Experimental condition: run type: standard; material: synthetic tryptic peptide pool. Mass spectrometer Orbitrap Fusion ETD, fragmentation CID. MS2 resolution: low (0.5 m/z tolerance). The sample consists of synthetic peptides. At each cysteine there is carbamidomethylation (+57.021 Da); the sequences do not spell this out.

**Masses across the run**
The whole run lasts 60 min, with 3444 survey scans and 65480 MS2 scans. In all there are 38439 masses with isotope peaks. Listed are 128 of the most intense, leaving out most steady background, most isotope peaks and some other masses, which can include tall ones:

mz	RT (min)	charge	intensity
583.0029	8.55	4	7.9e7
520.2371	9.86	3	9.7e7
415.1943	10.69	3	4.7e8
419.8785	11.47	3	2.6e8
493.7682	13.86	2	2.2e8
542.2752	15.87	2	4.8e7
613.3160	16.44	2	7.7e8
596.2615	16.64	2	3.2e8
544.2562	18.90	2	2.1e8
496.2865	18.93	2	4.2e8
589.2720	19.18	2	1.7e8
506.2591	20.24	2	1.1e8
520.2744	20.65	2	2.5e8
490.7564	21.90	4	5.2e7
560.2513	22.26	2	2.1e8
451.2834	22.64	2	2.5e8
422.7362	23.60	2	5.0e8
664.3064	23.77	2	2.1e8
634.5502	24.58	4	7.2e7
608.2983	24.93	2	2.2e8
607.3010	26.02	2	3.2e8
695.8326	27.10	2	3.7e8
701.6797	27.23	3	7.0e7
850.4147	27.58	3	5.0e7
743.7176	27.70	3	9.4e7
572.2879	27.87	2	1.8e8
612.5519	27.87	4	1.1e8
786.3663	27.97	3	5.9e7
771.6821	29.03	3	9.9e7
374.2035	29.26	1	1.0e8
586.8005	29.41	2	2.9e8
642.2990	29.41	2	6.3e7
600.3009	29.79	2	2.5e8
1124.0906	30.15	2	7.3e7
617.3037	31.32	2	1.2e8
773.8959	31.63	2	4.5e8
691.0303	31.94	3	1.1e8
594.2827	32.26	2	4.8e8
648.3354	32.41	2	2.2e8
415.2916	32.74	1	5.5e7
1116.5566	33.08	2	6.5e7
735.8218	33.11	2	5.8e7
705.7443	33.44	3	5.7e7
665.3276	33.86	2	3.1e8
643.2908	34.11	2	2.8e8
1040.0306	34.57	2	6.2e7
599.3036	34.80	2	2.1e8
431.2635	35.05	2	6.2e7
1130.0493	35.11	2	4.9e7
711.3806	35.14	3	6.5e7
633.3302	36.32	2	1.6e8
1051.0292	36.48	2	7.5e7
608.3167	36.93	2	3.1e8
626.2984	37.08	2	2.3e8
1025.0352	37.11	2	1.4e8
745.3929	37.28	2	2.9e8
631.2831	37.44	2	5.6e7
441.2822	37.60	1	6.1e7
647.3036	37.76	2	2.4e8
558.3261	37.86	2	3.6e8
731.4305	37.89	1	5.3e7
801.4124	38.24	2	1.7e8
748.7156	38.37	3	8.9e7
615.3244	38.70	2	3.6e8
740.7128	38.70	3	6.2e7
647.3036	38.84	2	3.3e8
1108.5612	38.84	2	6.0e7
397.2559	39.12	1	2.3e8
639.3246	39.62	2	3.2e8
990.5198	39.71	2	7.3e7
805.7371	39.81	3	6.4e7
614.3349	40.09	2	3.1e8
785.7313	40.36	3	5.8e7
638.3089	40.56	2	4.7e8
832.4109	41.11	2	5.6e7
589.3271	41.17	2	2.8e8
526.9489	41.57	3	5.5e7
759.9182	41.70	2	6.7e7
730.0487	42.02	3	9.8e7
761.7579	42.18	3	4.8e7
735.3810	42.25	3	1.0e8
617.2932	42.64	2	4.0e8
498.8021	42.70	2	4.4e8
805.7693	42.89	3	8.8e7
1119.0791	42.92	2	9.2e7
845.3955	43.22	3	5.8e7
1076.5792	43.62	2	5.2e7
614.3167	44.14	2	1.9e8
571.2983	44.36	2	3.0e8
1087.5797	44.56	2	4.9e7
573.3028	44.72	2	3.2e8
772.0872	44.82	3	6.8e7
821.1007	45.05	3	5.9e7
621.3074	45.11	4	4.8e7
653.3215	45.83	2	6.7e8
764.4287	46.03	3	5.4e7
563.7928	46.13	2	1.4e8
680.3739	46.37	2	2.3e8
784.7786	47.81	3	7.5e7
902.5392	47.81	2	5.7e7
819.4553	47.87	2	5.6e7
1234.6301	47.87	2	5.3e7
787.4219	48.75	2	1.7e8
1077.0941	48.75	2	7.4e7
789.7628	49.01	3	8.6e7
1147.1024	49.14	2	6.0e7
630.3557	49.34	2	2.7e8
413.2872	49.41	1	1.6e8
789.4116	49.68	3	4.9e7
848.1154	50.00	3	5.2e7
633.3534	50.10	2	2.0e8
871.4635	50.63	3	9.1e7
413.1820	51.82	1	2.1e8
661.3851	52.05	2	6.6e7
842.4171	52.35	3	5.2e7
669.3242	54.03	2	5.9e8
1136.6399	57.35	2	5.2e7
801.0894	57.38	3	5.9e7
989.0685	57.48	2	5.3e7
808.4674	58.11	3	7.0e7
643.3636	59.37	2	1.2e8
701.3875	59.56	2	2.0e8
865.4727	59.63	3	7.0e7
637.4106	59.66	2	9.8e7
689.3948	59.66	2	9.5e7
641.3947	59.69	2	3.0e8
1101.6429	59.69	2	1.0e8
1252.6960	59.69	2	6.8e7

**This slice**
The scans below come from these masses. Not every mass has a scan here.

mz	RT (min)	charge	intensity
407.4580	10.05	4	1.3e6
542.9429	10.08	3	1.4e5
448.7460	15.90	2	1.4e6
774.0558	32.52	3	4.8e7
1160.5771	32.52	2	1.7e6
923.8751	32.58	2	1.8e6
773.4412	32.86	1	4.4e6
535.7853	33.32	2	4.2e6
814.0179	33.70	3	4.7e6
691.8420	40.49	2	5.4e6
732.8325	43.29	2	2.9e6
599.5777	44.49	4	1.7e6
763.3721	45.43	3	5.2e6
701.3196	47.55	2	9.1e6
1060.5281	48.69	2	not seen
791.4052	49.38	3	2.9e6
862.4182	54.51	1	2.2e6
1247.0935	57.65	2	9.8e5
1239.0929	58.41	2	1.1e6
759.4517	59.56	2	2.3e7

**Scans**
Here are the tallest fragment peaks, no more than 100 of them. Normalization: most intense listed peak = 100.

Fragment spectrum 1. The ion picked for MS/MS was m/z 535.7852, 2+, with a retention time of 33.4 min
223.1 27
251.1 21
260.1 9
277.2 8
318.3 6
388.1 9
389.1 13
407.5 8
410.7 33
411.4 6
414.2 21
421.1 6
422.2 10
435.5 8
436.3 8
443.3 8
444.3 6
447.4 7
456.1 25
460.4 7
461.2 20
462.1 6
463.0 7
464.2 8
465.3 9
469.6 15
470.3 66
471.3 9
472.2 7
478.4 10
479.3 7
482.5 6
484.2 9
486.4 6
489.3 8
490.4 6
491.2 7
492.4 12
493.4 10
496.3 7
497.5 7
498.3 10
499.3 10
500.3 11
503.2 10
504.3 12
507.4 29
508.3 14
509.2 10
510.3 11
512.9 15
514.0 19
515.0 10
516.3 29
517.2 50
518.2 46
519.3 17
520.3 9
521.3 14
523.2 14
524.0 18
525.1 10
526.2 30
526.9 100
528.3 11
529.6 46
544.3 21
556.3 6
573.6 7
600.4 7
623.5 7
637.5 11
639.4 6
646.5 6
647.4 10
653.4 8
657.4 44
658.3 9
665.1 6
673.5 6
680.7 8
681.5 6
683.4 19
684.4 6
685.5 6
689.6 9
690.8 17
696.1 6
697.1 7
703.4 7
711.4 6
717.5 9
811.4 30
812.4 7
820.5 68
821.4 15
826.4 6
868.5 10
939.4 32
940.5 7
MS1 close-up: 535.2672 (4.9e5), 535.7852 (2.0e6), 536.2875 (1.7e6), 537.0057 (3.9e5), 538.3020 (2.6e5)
Proposed sequence: SYYLRGAGAL (confident)
Peak identities: y3 +GAL (260.1), y5 +GA (388.1), y6 +R (544.3), y7 +L (657.4), y8 +Y (820.5), y8++ (410.7), y9++ +Y (492.4), b2 +SY (251.1), b3 +Y (414.2), b5 +LR (683.4), b7 +GA (811.4), b8 +G (868.5), b9 +A (939.4), b9++ (470.3), y7-H2O (639.4), a2 (223.1), a4 (499.3), p-H2O++ (526.9), y7 isotope (658.3), b5 isotope (684.4), b7 isotope (812.4), y8 isotope (821.4), b9 isotope (940.5)

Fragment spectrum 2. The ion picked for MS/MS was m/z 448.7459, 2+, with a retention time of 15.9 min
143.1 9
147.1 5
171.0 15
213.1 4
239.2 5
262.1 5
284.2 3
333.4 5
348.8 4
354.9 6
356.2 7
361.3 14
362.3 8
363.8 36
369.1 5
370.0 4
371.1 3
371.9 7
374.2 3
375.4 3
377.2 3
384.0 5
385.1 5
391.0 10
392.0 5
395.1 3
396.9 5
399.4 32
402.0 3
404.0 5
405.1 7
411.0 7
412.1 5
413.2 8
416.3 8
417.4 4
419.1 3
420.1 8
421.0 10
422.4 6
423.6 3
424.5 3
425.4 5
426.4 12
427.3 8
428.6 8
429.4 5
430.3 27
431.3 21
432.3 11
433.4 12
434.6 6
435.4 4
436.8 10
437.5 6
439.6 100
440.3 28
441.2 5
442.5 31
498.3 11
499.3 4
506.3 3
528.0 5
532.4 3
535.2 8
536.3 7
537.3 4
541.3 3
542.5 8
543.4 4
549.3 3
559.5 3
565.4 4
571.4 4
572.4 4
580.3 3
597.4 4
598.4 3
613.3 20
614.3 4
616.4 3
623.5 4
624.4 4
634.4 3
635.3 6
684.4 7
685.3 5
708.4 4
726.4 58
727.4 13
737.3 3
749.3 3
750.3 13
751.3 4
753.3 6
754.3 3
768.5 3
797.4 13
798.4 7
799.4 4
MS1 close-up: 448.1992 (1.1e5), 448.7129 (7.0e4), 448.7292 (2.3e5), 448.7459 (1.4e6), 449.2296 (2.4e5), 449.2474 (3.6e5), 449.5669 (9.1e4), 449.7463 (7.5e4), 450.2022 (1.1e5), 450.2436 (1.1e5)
Proposed sequence: VALDHVDK (confident)
Peak identities: y1 +K (147.1), y2 +D (262.1), y3 +V (361.3), y4 +H (498.3), y5 +D (613.3), y6 +L (726.4), y6++ (363.8), y7 +A (797.4), b2 +VA (171.0), b3 +L (284.2), b6 +DHV (635.3), b7 +D (750.3), y6-H2O (708.4), a2 (143.1), y7++ or b4 (399.4), p-H2O++ (439.6), y4 isotope (499.3), y5 isotope (614.3), y6 isotope (727.4), b7 isotope (751.3), y7 isotope (798.4)

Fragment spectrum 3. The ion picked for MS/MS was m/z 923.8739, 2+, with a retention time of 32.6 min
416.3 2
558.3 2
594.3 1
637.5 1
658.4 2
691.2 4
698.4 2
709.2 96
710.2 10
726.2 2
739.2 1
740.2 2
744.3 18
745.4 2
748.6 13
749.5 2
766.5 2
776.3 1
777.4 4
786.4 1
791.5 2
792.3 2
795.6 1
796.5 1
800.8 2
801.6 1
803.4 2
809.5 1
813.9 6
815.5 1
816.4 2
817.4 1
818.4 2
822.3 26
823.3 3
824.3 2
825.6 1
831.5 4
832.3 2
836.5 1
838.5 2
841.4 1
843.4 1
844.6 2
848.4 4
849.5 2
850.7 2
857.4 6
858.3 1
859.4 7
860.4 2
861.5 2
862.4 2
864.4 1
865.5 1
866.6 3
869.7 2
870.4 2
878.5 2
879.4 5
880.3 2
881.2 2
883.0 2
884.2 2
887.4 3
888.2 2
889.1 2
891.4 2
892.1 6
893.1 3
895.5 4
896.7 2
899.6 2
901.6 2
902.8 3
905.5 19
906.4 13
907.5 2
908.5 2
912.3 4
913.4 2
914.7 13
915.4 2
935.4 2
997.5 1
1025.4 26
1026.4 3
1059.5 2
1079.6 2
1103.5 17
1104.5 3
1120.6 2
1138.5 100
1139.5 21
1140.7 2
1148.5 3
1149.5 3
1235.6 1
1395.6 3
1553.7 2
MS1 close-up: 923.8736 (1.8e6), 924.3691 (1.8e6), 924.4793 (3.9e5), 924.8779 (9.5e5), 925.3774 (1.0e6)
Proposed sequence: MDSHSGEPALLPCGTCD (confident)
Peak identities: y6 (709.2), y7 +L (822.3), y10 +PAL (1103.5), y15++ (800.8), b7 (744.3), b9 +PA (912.3), b10 +L (1025.4), b11 +L (1138.5), b13 +PC (1395.6), b15 +GT (1553.7), y6-H2O (691.2), y14-H2O++ (748.6), b7-H2O (726.2), b11-H2O (1120.6), p-H2O++ (914.7), y6 isotope (710.2), b7 isotope (745.4), b9 isotope (913.4), b10 isotope (1026.4), y10 isotope (1104.5), b11 isotope (1139.5)

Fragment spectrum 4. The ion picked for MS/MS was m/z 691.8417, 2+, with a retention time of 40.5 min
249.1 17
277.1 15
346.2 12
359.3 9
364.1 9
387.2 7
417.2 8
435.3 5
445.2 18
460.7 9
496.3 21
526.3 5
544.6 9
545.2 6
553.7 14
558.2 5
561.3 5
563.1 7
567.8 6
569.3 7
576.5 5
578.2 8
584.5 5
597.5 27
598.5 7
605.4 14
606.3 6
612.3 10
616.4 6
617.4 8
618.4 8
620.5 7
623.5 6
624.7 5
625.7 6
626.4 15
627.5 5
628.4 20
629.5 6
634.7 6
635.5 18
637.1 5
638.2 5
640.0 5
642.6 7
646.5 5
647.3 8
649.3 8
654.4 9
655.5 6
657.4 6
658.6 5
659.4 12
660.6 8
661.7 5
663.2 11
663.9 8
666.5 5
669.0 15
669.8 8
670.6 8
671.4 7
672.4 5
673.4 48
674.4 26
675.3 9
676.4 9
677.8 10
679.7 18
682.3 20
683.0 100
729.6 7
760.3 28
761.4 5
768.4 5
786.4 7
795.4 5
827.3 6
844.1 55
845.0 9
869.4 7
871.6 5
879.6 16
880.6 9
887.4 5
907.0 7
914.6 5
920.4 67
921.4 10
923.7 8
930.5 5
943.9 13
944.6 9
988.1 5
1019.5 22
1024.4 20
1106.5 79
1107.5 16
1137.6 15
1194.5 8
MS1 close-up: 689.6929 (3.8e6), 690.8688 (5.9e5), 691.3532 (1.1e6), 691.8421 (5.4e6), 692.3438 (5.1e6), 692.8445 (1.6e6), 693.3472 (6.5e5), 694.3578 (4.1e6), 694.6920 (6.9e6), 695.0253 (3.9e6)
Proposed sequence: LYSVCYTHIGGL (confident)
Peak identities: y4 (359.3), y5 +H (496.3), y6 +T (597.5), y7 +Y (760.3), y8 +C (920.4), y8++ (460.7), y9 +V (1019.5), y10 +S (1106.5), y10++ (553.7), y11++ +Y (635.5), b2 +LY (277.1), b3 +S (364.1), b6 +VCY (786.4), b7 +T (887.4), b8 +H (1024.4), b9 +I (1137.6), b10 +G (1194.5), b3-H2O (346.2), b4-H2O (445.2), b6-H2O (768.4), b7-H2O (869.4), a2 (249.1), a4 (435.3), b11++ or y11-H2O++ (626.4), p-H2O++ (683.0), y6 isotope (598.5), y7 isotope (761.4), y8 isotope (921.4), y10 isotope (1107.5)

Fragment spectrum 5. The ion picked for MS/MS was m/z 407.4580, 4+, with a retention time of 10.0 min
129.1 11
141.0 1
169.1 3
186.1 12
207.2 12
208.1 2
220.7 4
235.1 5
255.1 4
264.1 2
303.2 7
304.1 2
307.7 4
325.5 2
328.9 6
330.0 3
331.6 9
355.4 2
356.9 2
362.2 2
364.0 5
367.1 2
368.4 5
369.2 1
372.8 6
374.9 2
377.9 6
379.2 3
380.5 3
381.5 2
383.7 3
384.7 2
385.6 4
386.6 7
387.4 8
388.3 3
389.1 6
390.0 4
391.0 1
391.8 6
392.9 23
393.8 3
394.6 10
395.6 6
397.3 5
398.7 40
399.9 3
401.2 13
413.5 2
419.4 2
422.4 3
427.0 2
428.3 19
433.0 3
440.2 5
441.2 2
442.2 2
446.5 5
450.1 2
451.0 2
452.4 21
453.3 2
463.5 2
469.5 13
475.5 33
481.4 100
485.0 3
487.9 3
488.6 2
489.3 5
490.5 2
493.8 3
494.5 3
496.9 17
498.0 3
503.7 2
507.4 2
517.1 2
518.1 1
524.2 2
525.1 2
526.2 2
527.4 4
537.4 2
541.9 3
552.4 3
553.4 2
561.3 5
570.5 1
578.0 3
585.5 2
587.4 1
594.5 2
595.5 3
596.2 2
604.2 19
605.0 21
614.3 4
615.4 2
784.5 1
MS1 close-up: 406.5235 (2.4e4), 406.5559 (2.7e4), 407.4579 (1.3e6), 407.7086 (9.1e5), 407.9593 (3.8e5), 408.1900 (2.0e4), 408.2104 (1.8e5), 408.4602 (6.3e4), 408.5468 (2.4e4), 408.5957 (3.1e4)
Proposed sequence: GKSFSQHAGLSSHQR (confident)
Peak identities: y2 +QR (303.2), y3 +H (440.2), y4 +S (527.4), y5 +S (614.3), y7++ +GL (392.9), y8++ +A (428.3), y9++ +H (496.9), y9+++ (331.6), y11++ +SQ (604.2), y12+++ +F (452.4), y13+++ +S (481.4), b2 +GK (186.1), y13-H2O+++ (475.5), y3 isotope (441.2), y5 isotope (615.4)

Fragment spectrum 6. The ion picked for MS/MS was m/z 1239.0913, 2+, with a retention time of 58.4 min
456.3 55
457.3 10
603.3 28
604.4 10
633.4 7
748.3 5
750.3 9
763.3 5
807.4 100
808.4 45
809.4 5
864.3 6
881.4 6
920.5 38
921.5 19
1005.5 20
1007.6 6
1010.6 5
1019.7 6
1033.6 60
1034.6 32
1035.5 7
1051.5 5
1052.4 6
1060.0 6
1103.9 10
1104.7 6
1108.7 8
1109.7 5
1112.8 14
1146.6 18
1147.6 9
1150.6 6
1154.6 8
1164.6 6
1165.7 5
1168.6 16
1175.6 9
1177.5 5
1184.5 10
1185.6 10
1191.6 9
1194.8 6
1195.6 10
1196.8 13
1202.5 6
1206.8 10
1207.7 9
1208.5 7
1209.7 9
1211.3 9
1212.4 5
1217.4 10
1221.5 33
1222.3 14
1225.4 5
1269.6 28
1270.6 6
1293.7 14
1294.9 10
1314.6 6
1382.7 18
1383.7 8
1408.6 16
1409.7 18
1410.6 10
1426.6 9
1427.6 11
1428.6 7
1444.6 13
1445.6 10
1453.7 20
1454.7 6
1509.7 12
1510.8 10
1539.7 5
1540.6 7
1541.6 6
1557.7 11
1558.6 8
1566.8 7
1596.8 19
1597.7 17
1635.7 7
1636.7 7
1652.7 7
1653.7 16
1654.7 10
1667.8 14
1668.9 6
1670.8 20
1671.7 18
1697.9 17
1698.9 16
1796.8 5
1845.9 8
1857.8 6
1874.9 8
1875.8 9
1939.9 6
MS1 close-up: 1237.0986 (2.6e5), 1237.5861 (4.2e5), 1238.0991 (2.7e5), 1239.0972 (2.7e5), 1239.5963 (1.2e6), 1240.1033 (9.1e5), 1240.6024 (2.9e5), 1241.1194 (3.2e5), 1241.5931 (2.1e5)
Proposed sequence: MENYNQTSTDFILLGFFPPSR (confident)
Peak identities: y4 (456.3), y5 +F (603.3), y6 +F (750.3), y7 +G (807.4), y8 +L (920.5), y9 +L (1033.6), y10 +I (1146.6), y11 +F (1293.7), y12 +D (1408.6), y13 +T (1509.7), y14 +S (1596.8), y15 +T (1697.9), y17 +NQ (1939.9), b7 (881.4), b10 +STD (1184.5), b12 +FI (1444.6), b13 +L (1557.7), b14 +L (1670.8), b16 +GF (1874.9), y20-H2O++ (1164.6), b6-NH3 (763.3), b7-NH3 (864.3), b9-H2O (1051.5), b9-NH3 (1052.4), b11-NH3 (1314.6), b12-H2O (1426.6), b12-NH3 (1427.6), b13-H2O (1539.7), b13-NH3 (1540.6), b14-H2O (1652.7), b14-NH3 (1653.7), b16-NH3 (1857.8), y4 isotope (457.3), y5 isotope (604.4), y7 isotope (808.4), y8 isotope (921.5), y9 isotope (1034.6), y10 isotope (1147.6), y11 isotope (1294.9), b12-NH3 isotope (1428.6), b12 isotope (1445.6), y13 isotope (1510.8), b13-NH3 isotope (1541.6), b13 isotope (1558.6), y14 isotope (1597.7), b14-NH3 isotope (1654.7), b14 isotope (1671.7), y15 isotope (1698.9), b16 isotope (1875.8)

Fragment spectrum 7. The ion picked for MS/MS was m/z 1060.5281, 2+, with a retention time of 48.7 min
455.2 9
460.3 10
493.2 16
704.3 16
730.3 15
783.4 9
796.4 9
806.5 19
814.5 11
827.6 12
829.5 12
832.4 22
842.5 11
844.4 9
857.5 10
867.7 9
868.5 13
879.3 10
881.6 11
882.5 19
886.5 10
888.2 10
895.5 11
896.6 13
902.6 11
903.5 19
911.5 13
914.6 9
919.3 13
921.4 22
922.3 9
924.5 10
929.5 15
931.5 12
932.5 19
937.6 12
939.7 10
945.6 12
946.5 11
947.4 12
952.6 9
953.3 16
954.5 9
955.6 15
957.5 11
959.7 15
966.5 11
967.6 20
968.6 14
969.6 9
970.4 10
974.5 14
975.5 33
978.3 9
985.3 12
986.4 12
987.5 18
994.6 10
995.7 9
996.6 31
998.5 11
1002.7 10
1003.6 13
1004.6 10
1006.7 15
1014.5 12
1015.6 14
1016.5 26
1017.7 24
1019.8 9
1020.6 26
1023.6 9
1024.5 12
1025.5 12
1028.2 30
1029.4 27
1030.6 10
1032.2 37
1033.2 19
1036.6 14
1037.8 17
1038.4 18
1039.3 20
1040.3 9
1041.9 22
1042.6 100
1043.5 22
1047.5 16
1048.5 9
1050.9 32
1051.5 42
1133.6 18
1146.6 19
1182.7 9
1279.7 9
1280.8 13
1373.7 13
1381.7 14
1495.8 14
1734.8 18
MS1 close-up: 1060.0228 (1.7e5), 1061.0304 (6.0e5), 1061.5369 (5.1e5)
Proposed sequence: PNSSPAANTFLVDSLISACR (confident)
Peak identities: y4 (493.2), y7 +SLI (806.5), y8 +D (921.4), y9 +V (1020.6), y10 +L (1133.6), y11 +F (1280.8), y12 +T (1381.7), y13 +N (1495.8), y16 +PAA (1734.8), b10 (987.5), b10-NH3 (970.4), b12-NH3 (1182.7), a5 (455.2), p-H2O++ (1051.5), y8 isotope (922.3)

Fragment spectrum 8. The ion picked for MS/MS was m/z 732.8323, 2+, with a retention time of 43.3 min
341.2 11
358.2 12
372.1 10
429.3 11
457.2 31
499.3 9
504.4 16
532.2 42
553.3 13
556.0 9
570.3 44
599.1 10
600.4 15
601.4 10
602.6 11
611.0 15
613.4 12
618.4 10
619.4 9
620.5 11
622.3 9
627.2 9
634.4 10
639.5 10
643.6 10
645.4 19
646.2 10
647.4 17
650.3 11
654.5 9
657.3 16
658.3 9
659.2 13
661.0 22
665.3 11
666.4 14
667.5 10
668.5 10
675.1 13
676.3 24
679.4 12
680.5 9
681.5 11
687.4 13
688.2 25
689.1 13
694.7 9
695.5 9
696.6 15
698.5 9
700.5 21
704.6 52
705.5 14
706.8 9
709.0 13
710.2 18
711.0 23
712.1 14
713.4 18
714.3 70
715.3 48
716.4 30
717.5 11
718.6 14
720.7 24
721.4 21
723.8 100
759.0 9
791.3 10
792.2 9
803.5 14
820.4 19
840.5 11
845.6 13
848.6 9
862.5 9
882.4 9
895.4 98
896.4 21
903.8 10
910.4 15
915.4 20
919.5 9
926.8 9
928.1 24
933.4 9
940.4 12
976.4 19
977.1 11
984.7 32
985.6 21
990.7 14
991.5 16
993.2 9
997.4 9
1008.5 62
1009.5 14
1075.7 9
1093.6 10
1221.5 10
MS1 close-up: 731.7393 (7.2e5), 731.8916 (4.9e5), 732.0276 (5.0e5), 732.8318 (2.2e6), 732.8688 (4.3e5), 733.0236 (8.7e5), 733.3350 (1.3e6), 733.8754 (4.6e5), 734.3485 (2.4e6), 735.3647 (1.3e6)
Proposed sequence: GWNVIYSICDTH (confident)
Peak identities: y3 +DTH (372.1), y4 +C (532.2), y5 +I (645.4), y7 +YS (895.4), y8 +I (1008.5), y10 +NV (1221.5), y11++ +W (704.6), b3 +GWN (358.2), b4 +V (457.2), b5 +I (570.3), b7 +YS (820.4), b9 +IC (1093.6), b3-NH3 (341.2), b5-NH3 (553.3), p-H2O++ (723.8), y5 isotope (646.2), y7 isotope (896.4), y8 isotope (1009.5)

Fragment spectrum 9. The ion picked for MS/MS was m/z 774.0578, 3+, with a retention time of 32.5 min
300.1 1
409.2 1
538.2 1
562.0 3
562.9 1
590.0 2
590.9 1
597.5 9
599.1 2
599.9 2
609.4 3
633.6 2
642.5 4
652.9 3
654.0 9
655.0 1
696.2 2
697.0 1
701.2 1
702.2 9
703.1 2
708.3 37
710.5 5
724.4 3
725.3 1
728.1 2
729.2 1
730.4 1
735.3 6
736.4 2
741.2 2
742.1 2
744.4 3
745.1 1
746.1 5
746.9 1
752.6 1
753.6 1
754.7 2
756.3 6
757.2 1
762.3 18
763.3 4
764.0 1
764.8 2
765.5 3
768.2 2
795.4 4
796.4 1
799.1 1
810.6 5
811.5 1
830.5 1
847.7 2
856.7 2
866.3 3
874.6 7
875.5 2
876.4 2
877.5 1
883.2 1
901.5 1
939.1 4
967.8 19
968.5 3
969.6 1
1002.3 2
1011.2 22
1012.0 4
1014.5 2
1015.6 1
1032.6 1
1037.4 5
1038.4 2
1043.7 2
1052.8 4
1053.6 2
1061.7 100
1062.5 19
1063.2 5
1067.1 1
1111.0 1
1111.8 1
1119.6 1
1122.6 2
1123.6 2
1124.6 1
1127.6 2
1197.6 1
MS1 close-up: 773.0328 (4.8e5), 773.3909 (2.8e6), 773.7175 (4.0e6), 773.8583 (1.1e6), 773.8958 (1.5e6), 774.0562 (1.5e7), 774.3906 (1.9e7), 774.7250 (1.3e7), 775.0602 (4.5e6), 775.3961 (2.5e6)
Proposed sequence: VVTSGEQEAILRGNAADAESFR (confident)
Peak identities: y5 (609.4), y6 +D (724.4), y7 +A (795.4), y8 +A (866.3), y10 +GN (1037.4), y11++ +R (597.5), y12++ +L (654.0), y13++ +I (710.5), y14++ +A (746.1), y15++ +E (810.6), y16++ +Q (874.6), y17++ +E (939.1), y18++ +G (967.8), y19++ +S (1011.2), y20++ +T (1061.7), y20+++ (708.3), b11 (1127.6), b12++ +R (642.5), b14++ +GN (728.1), y20-H2O+++ or y13-NH3++ (702.2), y6 isotope (725.3), y7 isotope (796.4), y10 isotope (1038.4)

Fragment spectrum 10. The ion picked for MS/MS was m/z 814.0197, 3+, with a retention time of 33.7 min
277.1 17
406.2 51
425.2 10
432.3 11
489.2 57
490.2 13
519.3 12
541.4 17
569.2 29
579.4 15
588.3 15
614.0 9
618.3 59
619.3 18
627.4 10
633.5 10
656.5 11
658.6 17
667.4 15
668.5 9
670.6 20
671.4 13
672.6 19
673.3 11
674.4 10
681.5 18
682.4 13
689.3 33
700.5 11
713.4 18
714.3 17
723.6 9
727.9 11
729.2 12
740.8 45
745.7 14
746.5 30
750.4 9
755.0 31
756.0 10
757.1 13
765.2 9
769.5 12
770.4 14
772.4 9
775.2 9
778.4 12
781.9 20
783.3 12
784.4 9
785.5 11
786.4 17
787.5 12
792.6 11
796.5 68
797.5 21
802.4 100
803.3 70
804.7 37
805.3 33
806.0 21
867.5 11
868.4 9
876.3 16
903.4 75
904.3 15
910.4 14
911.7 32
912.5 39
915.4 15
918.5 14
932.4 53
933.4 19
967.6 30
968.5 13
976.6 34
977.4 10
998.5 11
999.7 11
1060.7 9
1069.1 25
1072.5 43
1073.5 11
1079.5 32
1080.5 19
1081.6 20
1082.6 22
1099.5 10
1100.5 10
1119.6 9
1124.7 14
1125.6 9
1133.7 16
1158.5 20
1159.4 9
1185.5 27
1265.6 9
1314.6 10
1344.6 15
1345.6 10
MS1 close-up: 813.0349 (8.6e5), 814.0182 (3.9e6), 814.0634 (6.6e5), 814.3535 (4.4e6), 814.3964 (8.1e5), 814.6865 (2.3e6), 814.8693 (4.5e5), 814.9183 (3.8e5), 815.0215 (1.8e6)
Proposed sequence: QGQQYSHVSCWFENAEGQER (confident)
Peak identities: y3 +QER (432.3), y4 +G (489.2), y5 +E (618.3), y6 +A (689.3), y8 +EN (932.4), y9 +F (1079.5), y10 +W (1265.6), y10++ (633.5), y11++ +C (713.4), y12++ +S (757.1), y15++ +SHV (918.5), b11++ (681.5), b12++ +F (755.0), b15++ +ENA (911.7), b16++ +E (976.6), b18++ +GQ (1069.1), b19++ +E (1133.7), y8-NH3 (915.4), b4-NH3 (425.2), b8-H2O (910.4), b16-H2O++ (967.6), b10++ or b5-NH3 (588.3), y4 isotope (490.2), y5 isotope (619.3), y8 isotope (933.4), y9 isotope (1080.5)

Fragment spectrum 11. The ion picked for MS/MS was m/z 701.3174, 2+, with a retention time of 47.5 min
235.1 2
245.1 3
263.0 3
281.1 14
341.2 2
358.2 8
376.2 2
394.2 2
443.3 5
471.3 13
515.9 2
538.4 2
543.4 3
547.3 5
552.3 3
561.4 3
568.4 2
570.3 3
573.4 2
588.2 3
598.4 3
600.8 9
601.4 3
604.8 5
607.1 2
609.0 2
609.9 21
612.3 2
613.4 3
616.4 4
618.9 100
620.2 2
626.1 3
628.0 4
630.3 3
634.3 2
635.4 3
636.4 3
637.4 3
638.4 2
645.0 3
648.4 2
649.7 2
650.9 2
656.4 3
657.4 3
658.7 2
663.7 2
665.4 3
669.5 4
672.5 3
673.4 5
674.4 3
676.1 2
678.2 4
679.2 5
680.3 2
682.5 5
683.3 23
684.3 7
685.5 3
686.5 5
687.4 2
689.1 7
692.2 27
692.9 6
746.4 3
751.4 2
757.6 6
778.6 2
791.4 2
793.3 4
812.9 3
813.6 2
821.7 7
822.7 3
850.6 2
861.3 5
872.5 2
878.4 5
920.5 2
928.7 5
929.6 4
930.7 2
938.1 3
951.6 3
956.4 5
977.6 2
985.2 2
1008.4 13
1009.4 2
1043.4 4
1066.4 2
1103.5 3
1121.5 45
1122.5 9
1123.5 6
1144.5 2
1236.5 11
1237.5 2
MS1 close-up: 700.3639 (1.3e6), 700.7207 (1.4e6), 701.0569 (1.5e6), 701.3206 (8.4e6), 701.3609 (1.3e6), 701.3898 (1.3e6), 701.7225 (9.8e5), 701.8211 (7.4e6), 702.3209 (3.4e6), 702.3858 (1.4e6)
Proposed sequence: LGSTSYHDFLDF (confident)
Peak identities: y2 +DF (281.1), y3 +L (394.2), y5 +DF (656.4), y6 +H (793.3), y7 +Y (956.4), y8 +S (1043.4), y9 +T (1144.5), b7 (746.4), b8 +D (861.3), b9 +F (1008.4), b10 +L (1121.5), b11 +D (1236.5), b11++ (618.9), y3-H2O (376.2), b4-H2O (341.2), b10-H2O (1103.5), b11-H2O++ (609.9), p-H2O++ (692.2), b9 isotope (1009.4), b10 isotope (1122.5), b11 isotope (1237.5)

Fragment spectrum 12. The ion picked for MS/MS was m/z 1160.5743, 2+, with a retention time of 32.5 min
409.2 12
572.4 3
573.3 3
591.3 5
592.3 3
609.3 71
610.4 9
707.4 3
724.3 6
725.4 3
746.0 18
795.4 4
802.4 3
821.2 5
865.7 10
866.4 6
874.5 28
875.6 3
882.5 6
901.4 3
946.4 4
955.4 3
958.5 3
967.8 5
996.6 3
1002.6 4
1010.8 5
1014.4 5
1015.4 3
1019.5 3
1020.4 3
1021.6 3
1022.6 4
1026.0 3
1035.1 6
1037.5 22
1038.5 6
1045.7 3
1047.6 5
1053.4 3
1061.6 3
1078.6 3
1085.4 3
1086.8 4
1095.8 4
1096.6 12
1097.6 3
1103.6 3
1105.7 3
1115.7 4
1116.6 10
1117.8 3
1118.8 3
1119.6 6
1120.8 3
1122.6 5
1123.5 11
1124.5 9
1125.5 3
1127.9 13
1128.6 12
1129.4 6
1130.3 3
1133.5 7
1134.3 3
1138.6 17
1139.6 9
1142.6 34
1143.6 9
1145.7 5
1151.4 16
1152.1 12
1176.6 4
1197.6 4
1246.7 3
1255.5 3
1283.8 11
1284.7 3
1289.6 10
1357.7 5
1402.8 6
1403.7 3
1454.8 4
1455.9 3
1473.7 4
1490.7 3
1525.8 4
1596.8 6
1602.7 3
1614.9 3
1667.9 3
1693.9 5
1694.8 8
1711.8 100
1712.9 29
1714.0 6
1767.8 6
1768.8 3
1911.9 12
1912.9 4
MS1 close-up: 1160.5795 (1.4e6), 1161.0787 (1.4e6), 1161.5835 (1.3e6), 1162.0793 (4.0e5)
Same neutral mass as scan 9, at another charge and at about the same time. The peaks in common include scan 9's b11, y5, y6, y7, y10, y14++ and y16++.
Proposed sequence: VVTSGEQEAILRGNAADAESFR (probable)
Peak identities: y3 +SFR (409.2), y5 +AE (609.3), y6 +D (724.3), y7 +A (795.4), y10 +GNA (1037.5), y14 (1490.7), y14++ (746.0), y16++ +QE (874.5), b9 (901.4), b10 +I (1014.4), b11 +L (1127.9), b12 +R (1283.8), b14 +GN (1454.8), b15 +A (1525.8), b16 +A (1596.8), b17 +D (1711.8), b19 +AE (1911.9), y5-H2O (591.3), y6-NH3 (707.4), y10-H2O (1019.5), y11-NH3 (1176.6), y12-NH3 (1289.6), y13-NH3 (1402.8), y14-NH3 (1473.7), y15-NH3 (1602.7), y16-H2O++ (865.7), b10-H2O (996.6), b17-H2O (1693.9), b17-NH3 (1694.8), a8 (802.4), p-H2O++ (1151.4), y5 isotope (610.4), y6 isotope (725.4), b10 isotope (1015.4), y10 isotope (1038.5), b12 isotope (1284.7), y13-NH3 isotope (1403.7), b14 isotope (1455.9), b17 isotope (1712.9), b19 isotope (1912.9)

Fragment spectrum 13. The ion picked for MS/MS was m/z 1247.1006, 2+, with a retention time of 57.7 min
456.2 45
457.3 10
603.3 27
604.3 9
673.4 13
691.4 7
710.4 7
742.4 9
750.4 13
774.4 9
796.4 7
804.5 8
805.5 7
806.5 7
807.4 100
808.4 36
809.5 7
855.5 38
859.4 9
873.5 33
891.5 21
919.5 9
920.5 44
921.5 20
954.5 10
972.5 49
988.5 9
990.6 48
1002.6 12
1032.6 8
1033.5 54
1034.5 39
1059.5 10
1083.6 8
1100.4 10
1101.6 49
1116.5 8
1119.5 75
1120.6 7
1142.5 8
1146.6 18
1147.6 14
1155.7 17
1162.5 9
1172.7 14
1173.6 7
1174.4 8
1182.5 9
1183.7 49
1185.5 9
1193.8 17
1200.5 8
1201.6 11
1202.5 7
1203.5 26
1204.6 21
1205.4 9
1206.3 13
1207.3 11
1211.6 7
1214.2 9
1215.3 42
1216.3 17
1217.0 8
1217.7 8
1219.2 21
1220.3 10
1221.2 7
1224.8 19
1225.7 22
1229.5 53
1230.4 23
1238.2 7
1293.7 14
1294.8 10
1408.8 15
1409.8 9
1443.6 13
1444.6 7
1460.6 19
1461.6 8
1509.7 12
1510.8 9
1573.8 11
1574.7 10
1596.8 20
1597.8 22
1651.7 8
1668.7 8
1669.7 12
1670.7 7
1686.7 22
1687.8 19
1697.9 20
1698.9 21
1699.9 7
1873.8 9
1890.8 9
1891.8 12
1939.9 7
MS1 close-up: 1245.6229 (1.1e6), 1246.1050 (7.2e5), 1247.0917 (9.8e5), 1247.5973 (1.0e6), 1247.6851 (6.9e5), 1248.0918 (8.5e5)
Compared with scan 6, this peptide measures about 16.02 Da heavier. Shared peaks include that scan's y9, y10, y11, y12, y13, y14, y15 and y17. Moved by the same mass: that scan's b10 to 1200.5, b12 to 1460.6, b13 to 1573.8, b14 to 1686.7, b16 to 1890.8.
Proposed sequence: M[+15.9949]ENYNQTSTDFILLGFFPPSR (probable)
Peak identities: y4 (456.2), y5 +F (603.3), y6 +F (750.4), y7 +G (807.4), y8 +L (920.5), y9 +L (1033.5), y10 +I (1146.6), y11 +F (1293.7), y12 +D (1408.8), y13 +T (1509.7), y14 +S (1596.8), y15 +T (1697.9), y17 +NQ (1939.9), b6 (796.4), b10 (1200.5), b12 +FI (1460.6), b13 +L (1573.8), b14 +L (1686.7), b16 +GF (1890.8), b10-H2O (1182.5), b12-NH3 (1443.6), b14-H2O (1668.7), b14-NH3 (1669.7), b16-NH3 (1873.8), p-H2O++ (1238.2), y4 isotope (457.3), y5 isotope (604.3), y7 isotope (808.4), y8 isotope (921.5), y9 isotope (1034.5), y10 isotope (1147.6), y11 isotope (1294.8), y12 isotope (1409.8), b12-NH3 isotope (1444.6), b12 isotope (1461.6), y13 isotope (1510.8), b13 isotope (1574.7), y14 isotope (1597.8), b14-NH3 isotope (1670.7), b14 isotope (1687.8), y15 isotope (1698.9), b16 isotope (1891.8)

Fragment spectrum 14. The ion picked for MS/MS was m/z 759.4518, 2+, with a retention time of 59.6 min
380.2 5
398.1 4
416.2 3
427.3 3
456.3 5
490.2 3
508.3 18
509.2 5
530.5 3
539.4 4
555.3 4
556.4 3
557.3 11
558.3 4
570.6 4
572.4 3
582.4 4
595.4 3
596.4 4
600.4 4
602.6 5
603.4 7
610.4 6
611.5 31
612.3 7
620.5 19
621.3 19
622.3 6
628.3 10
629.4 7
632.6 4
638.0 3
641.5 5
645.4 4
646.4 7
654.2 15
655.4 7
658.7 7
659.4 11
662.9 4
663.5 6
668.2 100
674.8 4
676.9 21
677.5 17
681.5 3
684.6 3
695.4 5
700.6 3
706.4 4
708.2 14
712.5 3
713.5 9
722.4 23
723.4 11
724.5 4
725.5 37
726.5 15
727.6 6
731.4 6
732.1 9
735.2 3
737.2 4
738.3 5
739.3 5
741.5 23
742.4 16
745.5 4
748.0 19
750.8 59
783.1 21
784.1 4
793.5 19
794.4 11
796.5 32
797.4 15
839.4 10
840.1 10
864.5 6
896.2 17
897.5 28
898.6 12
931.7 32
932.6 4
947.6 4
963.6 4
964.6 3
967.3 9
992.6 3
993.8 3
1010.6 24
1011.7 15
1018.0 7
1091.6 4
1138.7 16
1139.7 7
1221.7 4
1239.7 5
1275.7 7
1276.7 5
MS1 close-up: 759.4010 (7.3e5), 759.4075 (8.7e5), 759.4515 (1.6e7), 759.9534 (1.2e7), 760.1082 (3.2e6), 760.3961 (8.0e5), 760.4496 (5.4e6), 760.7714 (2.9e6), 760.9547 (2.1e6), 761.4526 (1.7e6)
Proposed sequence: ALLEKVAATLQTLF (confident)
Peak identities: y3 +TLF (380.2), y4 +Q (508.3), y5 +L (621.3), y6 +T (722.4), y7 +A (793.5), y8 +A (864.5), y9 +V (963.6), y10 +K (1091.6), b4 (427.3), b5 +K (555.3), b7 +VA (725.5), b8 +A (796.5), b9 +T (897.5), b10 +L (1010.6), b11 +Q (1138.7), b12 +T (1239.7), b12++ (620.5), b13++ +L (676.9), y4-H2O (490.2), y5-H2O (603.4), b10-H2O (992.6), b12-H2O (1221.7), p-H2O++ (750.8), y4 isotope (509.2), y5 isotope (622.3), y6 isotope (723.4), b7 isotope (726.5), y7 isotope (794.4), b8 isotope (797.4), b9 isotope (898.6), b10 isotope (1011.7), b11 isotope (1139.7)

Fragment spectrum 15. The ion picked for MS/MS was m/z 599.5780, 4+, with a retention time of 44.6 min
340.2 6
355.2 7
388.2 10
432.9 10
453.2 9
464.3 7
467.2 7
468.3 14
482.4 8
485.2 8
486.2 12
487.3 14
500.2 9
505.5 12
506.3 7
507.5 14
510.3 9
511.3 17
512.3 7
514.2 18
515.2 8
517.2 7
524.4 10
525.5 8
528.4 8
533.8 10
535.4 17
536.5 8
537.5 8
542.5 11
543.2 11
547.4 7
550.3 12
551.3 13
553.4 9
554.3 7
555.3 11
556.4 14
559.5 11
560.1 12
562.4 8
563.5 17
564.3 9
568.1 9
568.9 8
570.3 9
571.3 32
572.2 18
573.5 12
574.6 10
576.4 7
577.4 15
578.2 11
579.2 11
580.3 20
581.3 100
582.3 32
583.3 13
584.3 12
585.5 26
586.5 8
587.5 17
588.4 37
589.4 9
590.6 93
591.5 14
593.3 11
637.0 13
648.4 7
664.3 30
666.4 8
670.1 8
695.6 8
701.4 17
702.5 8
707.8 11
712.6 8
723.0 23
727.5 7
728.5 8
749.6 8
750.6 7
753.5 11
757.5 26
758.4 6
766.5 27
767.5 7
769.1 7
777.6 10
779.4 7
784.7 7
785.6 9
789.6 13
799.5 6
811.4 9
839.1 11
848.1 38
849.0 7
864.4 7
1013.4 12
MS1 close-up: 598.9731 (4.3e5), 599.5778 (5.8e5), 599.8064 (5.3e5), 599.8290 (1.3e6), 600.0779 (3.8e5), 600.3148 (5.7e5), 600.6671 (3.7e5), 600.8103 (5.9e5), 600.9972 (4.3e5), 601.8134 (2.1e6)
Proposed sequence: TNSHGETVKTLYLSYLTVLQK (probable)
Peak identities: y3 +LQK (388.2), y4 +V (487.3), y5 +T (588.4), y6 +L (701.4), y7 +Y (864.4), y13++ (785.6), y15+++ +TV (590.6), b10++ (528.4), b12++ +LY (666.4), b13++ +L (723.0), b14++ +S (766.5), b15++ +Y (848.1), y5-NH3 (571.3), y5 isotope (589.4), y6 isotope (702.5)

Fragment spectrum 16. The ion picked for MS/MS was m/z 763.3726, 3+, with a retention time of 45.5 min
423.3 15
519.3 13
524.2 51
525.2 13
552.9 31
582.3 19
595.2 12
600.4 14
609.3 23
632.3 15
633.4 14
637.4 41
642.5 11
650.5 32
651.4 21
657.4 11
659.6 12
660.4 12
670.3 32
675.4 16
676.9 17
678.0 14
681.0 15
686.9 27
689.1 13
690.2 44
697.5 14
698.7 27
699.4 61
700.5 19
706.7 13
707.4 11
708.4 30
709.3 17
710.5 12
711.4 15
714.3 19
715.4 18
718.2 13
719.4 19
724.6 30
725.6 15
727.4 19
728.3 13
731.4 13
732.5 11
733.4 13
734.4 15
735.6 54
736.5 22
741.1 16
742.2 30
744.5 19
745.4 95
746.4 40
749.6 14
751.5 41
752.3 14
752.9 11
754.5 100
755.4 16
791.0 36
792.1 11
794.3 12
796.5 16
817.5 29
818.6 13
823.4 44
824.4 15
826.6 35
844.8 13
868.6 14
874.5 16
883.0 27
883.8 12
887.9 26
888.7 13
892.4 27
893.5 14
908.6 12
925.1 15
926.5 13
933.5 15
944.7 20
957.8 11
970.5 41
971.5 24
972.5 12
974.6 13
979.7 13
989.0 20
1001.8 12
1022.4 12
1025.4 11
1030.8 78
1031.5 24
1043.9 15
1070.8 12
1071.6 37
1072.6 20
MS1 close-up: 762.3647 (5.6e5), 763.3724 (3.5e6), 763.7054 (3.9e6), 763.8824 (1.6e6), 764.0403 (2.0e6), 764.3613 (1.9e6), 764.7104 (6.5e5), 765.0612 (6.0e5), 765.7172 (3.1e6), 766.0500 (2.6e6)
Proposed sequence: PTIPHACDPDLTFDAITTFR (confident)
Peak identities: y4 (524.2), y5 +I (637.4), y6 +A (708.4), y7 +D (823.4), y8 +F (970.5), y9 +T (1071.6), y11++ +DL (650.5), y17++ (989.0), b8 (892.4), b10++ +PD (552.9), b11++ +L (609.3), b13++ +TF (733.4), b14++ +D (791.0), b15++ +A (826.6), b16++ +I (883.0), b17++ +T (933.5), y4 isotope (525.2), y6 isotope (709.3), y7 isotope (824.4), b8 isotope (893.5), y8 isotope (971.5), y9 isotope (1072.6)

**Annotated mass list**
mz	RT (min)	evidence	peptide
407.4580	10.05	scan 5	GKSFSQHAGLSSHQR
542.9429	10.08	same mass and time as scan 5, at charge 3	GKSFSQHAGLSSHQR
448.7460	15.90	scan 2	VALDHVDK
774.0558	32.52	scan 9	VVTSGEQEAILRGNAADAESFR
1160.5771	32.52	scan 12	VVTSGEQEAILRGNAADAESFR
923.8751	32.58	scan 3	MDSHSGEPALLPCGTCD
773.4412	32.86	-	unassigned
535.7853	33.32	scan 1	SYYLRGAGAL
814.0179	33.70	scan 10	QGQQYSHVSCWFENAEGQER
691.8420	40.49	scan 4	LYSVCYTHIGGL
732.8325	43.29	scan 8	GWNVIYSICDTH
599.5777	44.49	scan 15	TNSHGETVKTLYLSYLTVLQK
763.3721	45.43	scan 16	PTIPHACDPDLTFDAITTFR
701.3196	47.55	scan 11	LGSTSYHDFLDF
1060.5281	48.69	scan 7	PNSSPAANTFLVDSLISACR
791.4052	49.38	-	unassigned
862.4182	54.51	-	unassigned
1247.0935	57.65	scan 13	M[+15.9949]ENYNQTSTDFILLGFFPPSR
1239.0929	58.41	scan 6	MENYNQTSTDFILLGFFPPSR
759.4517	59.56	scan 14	ALLEKVAATLQTLF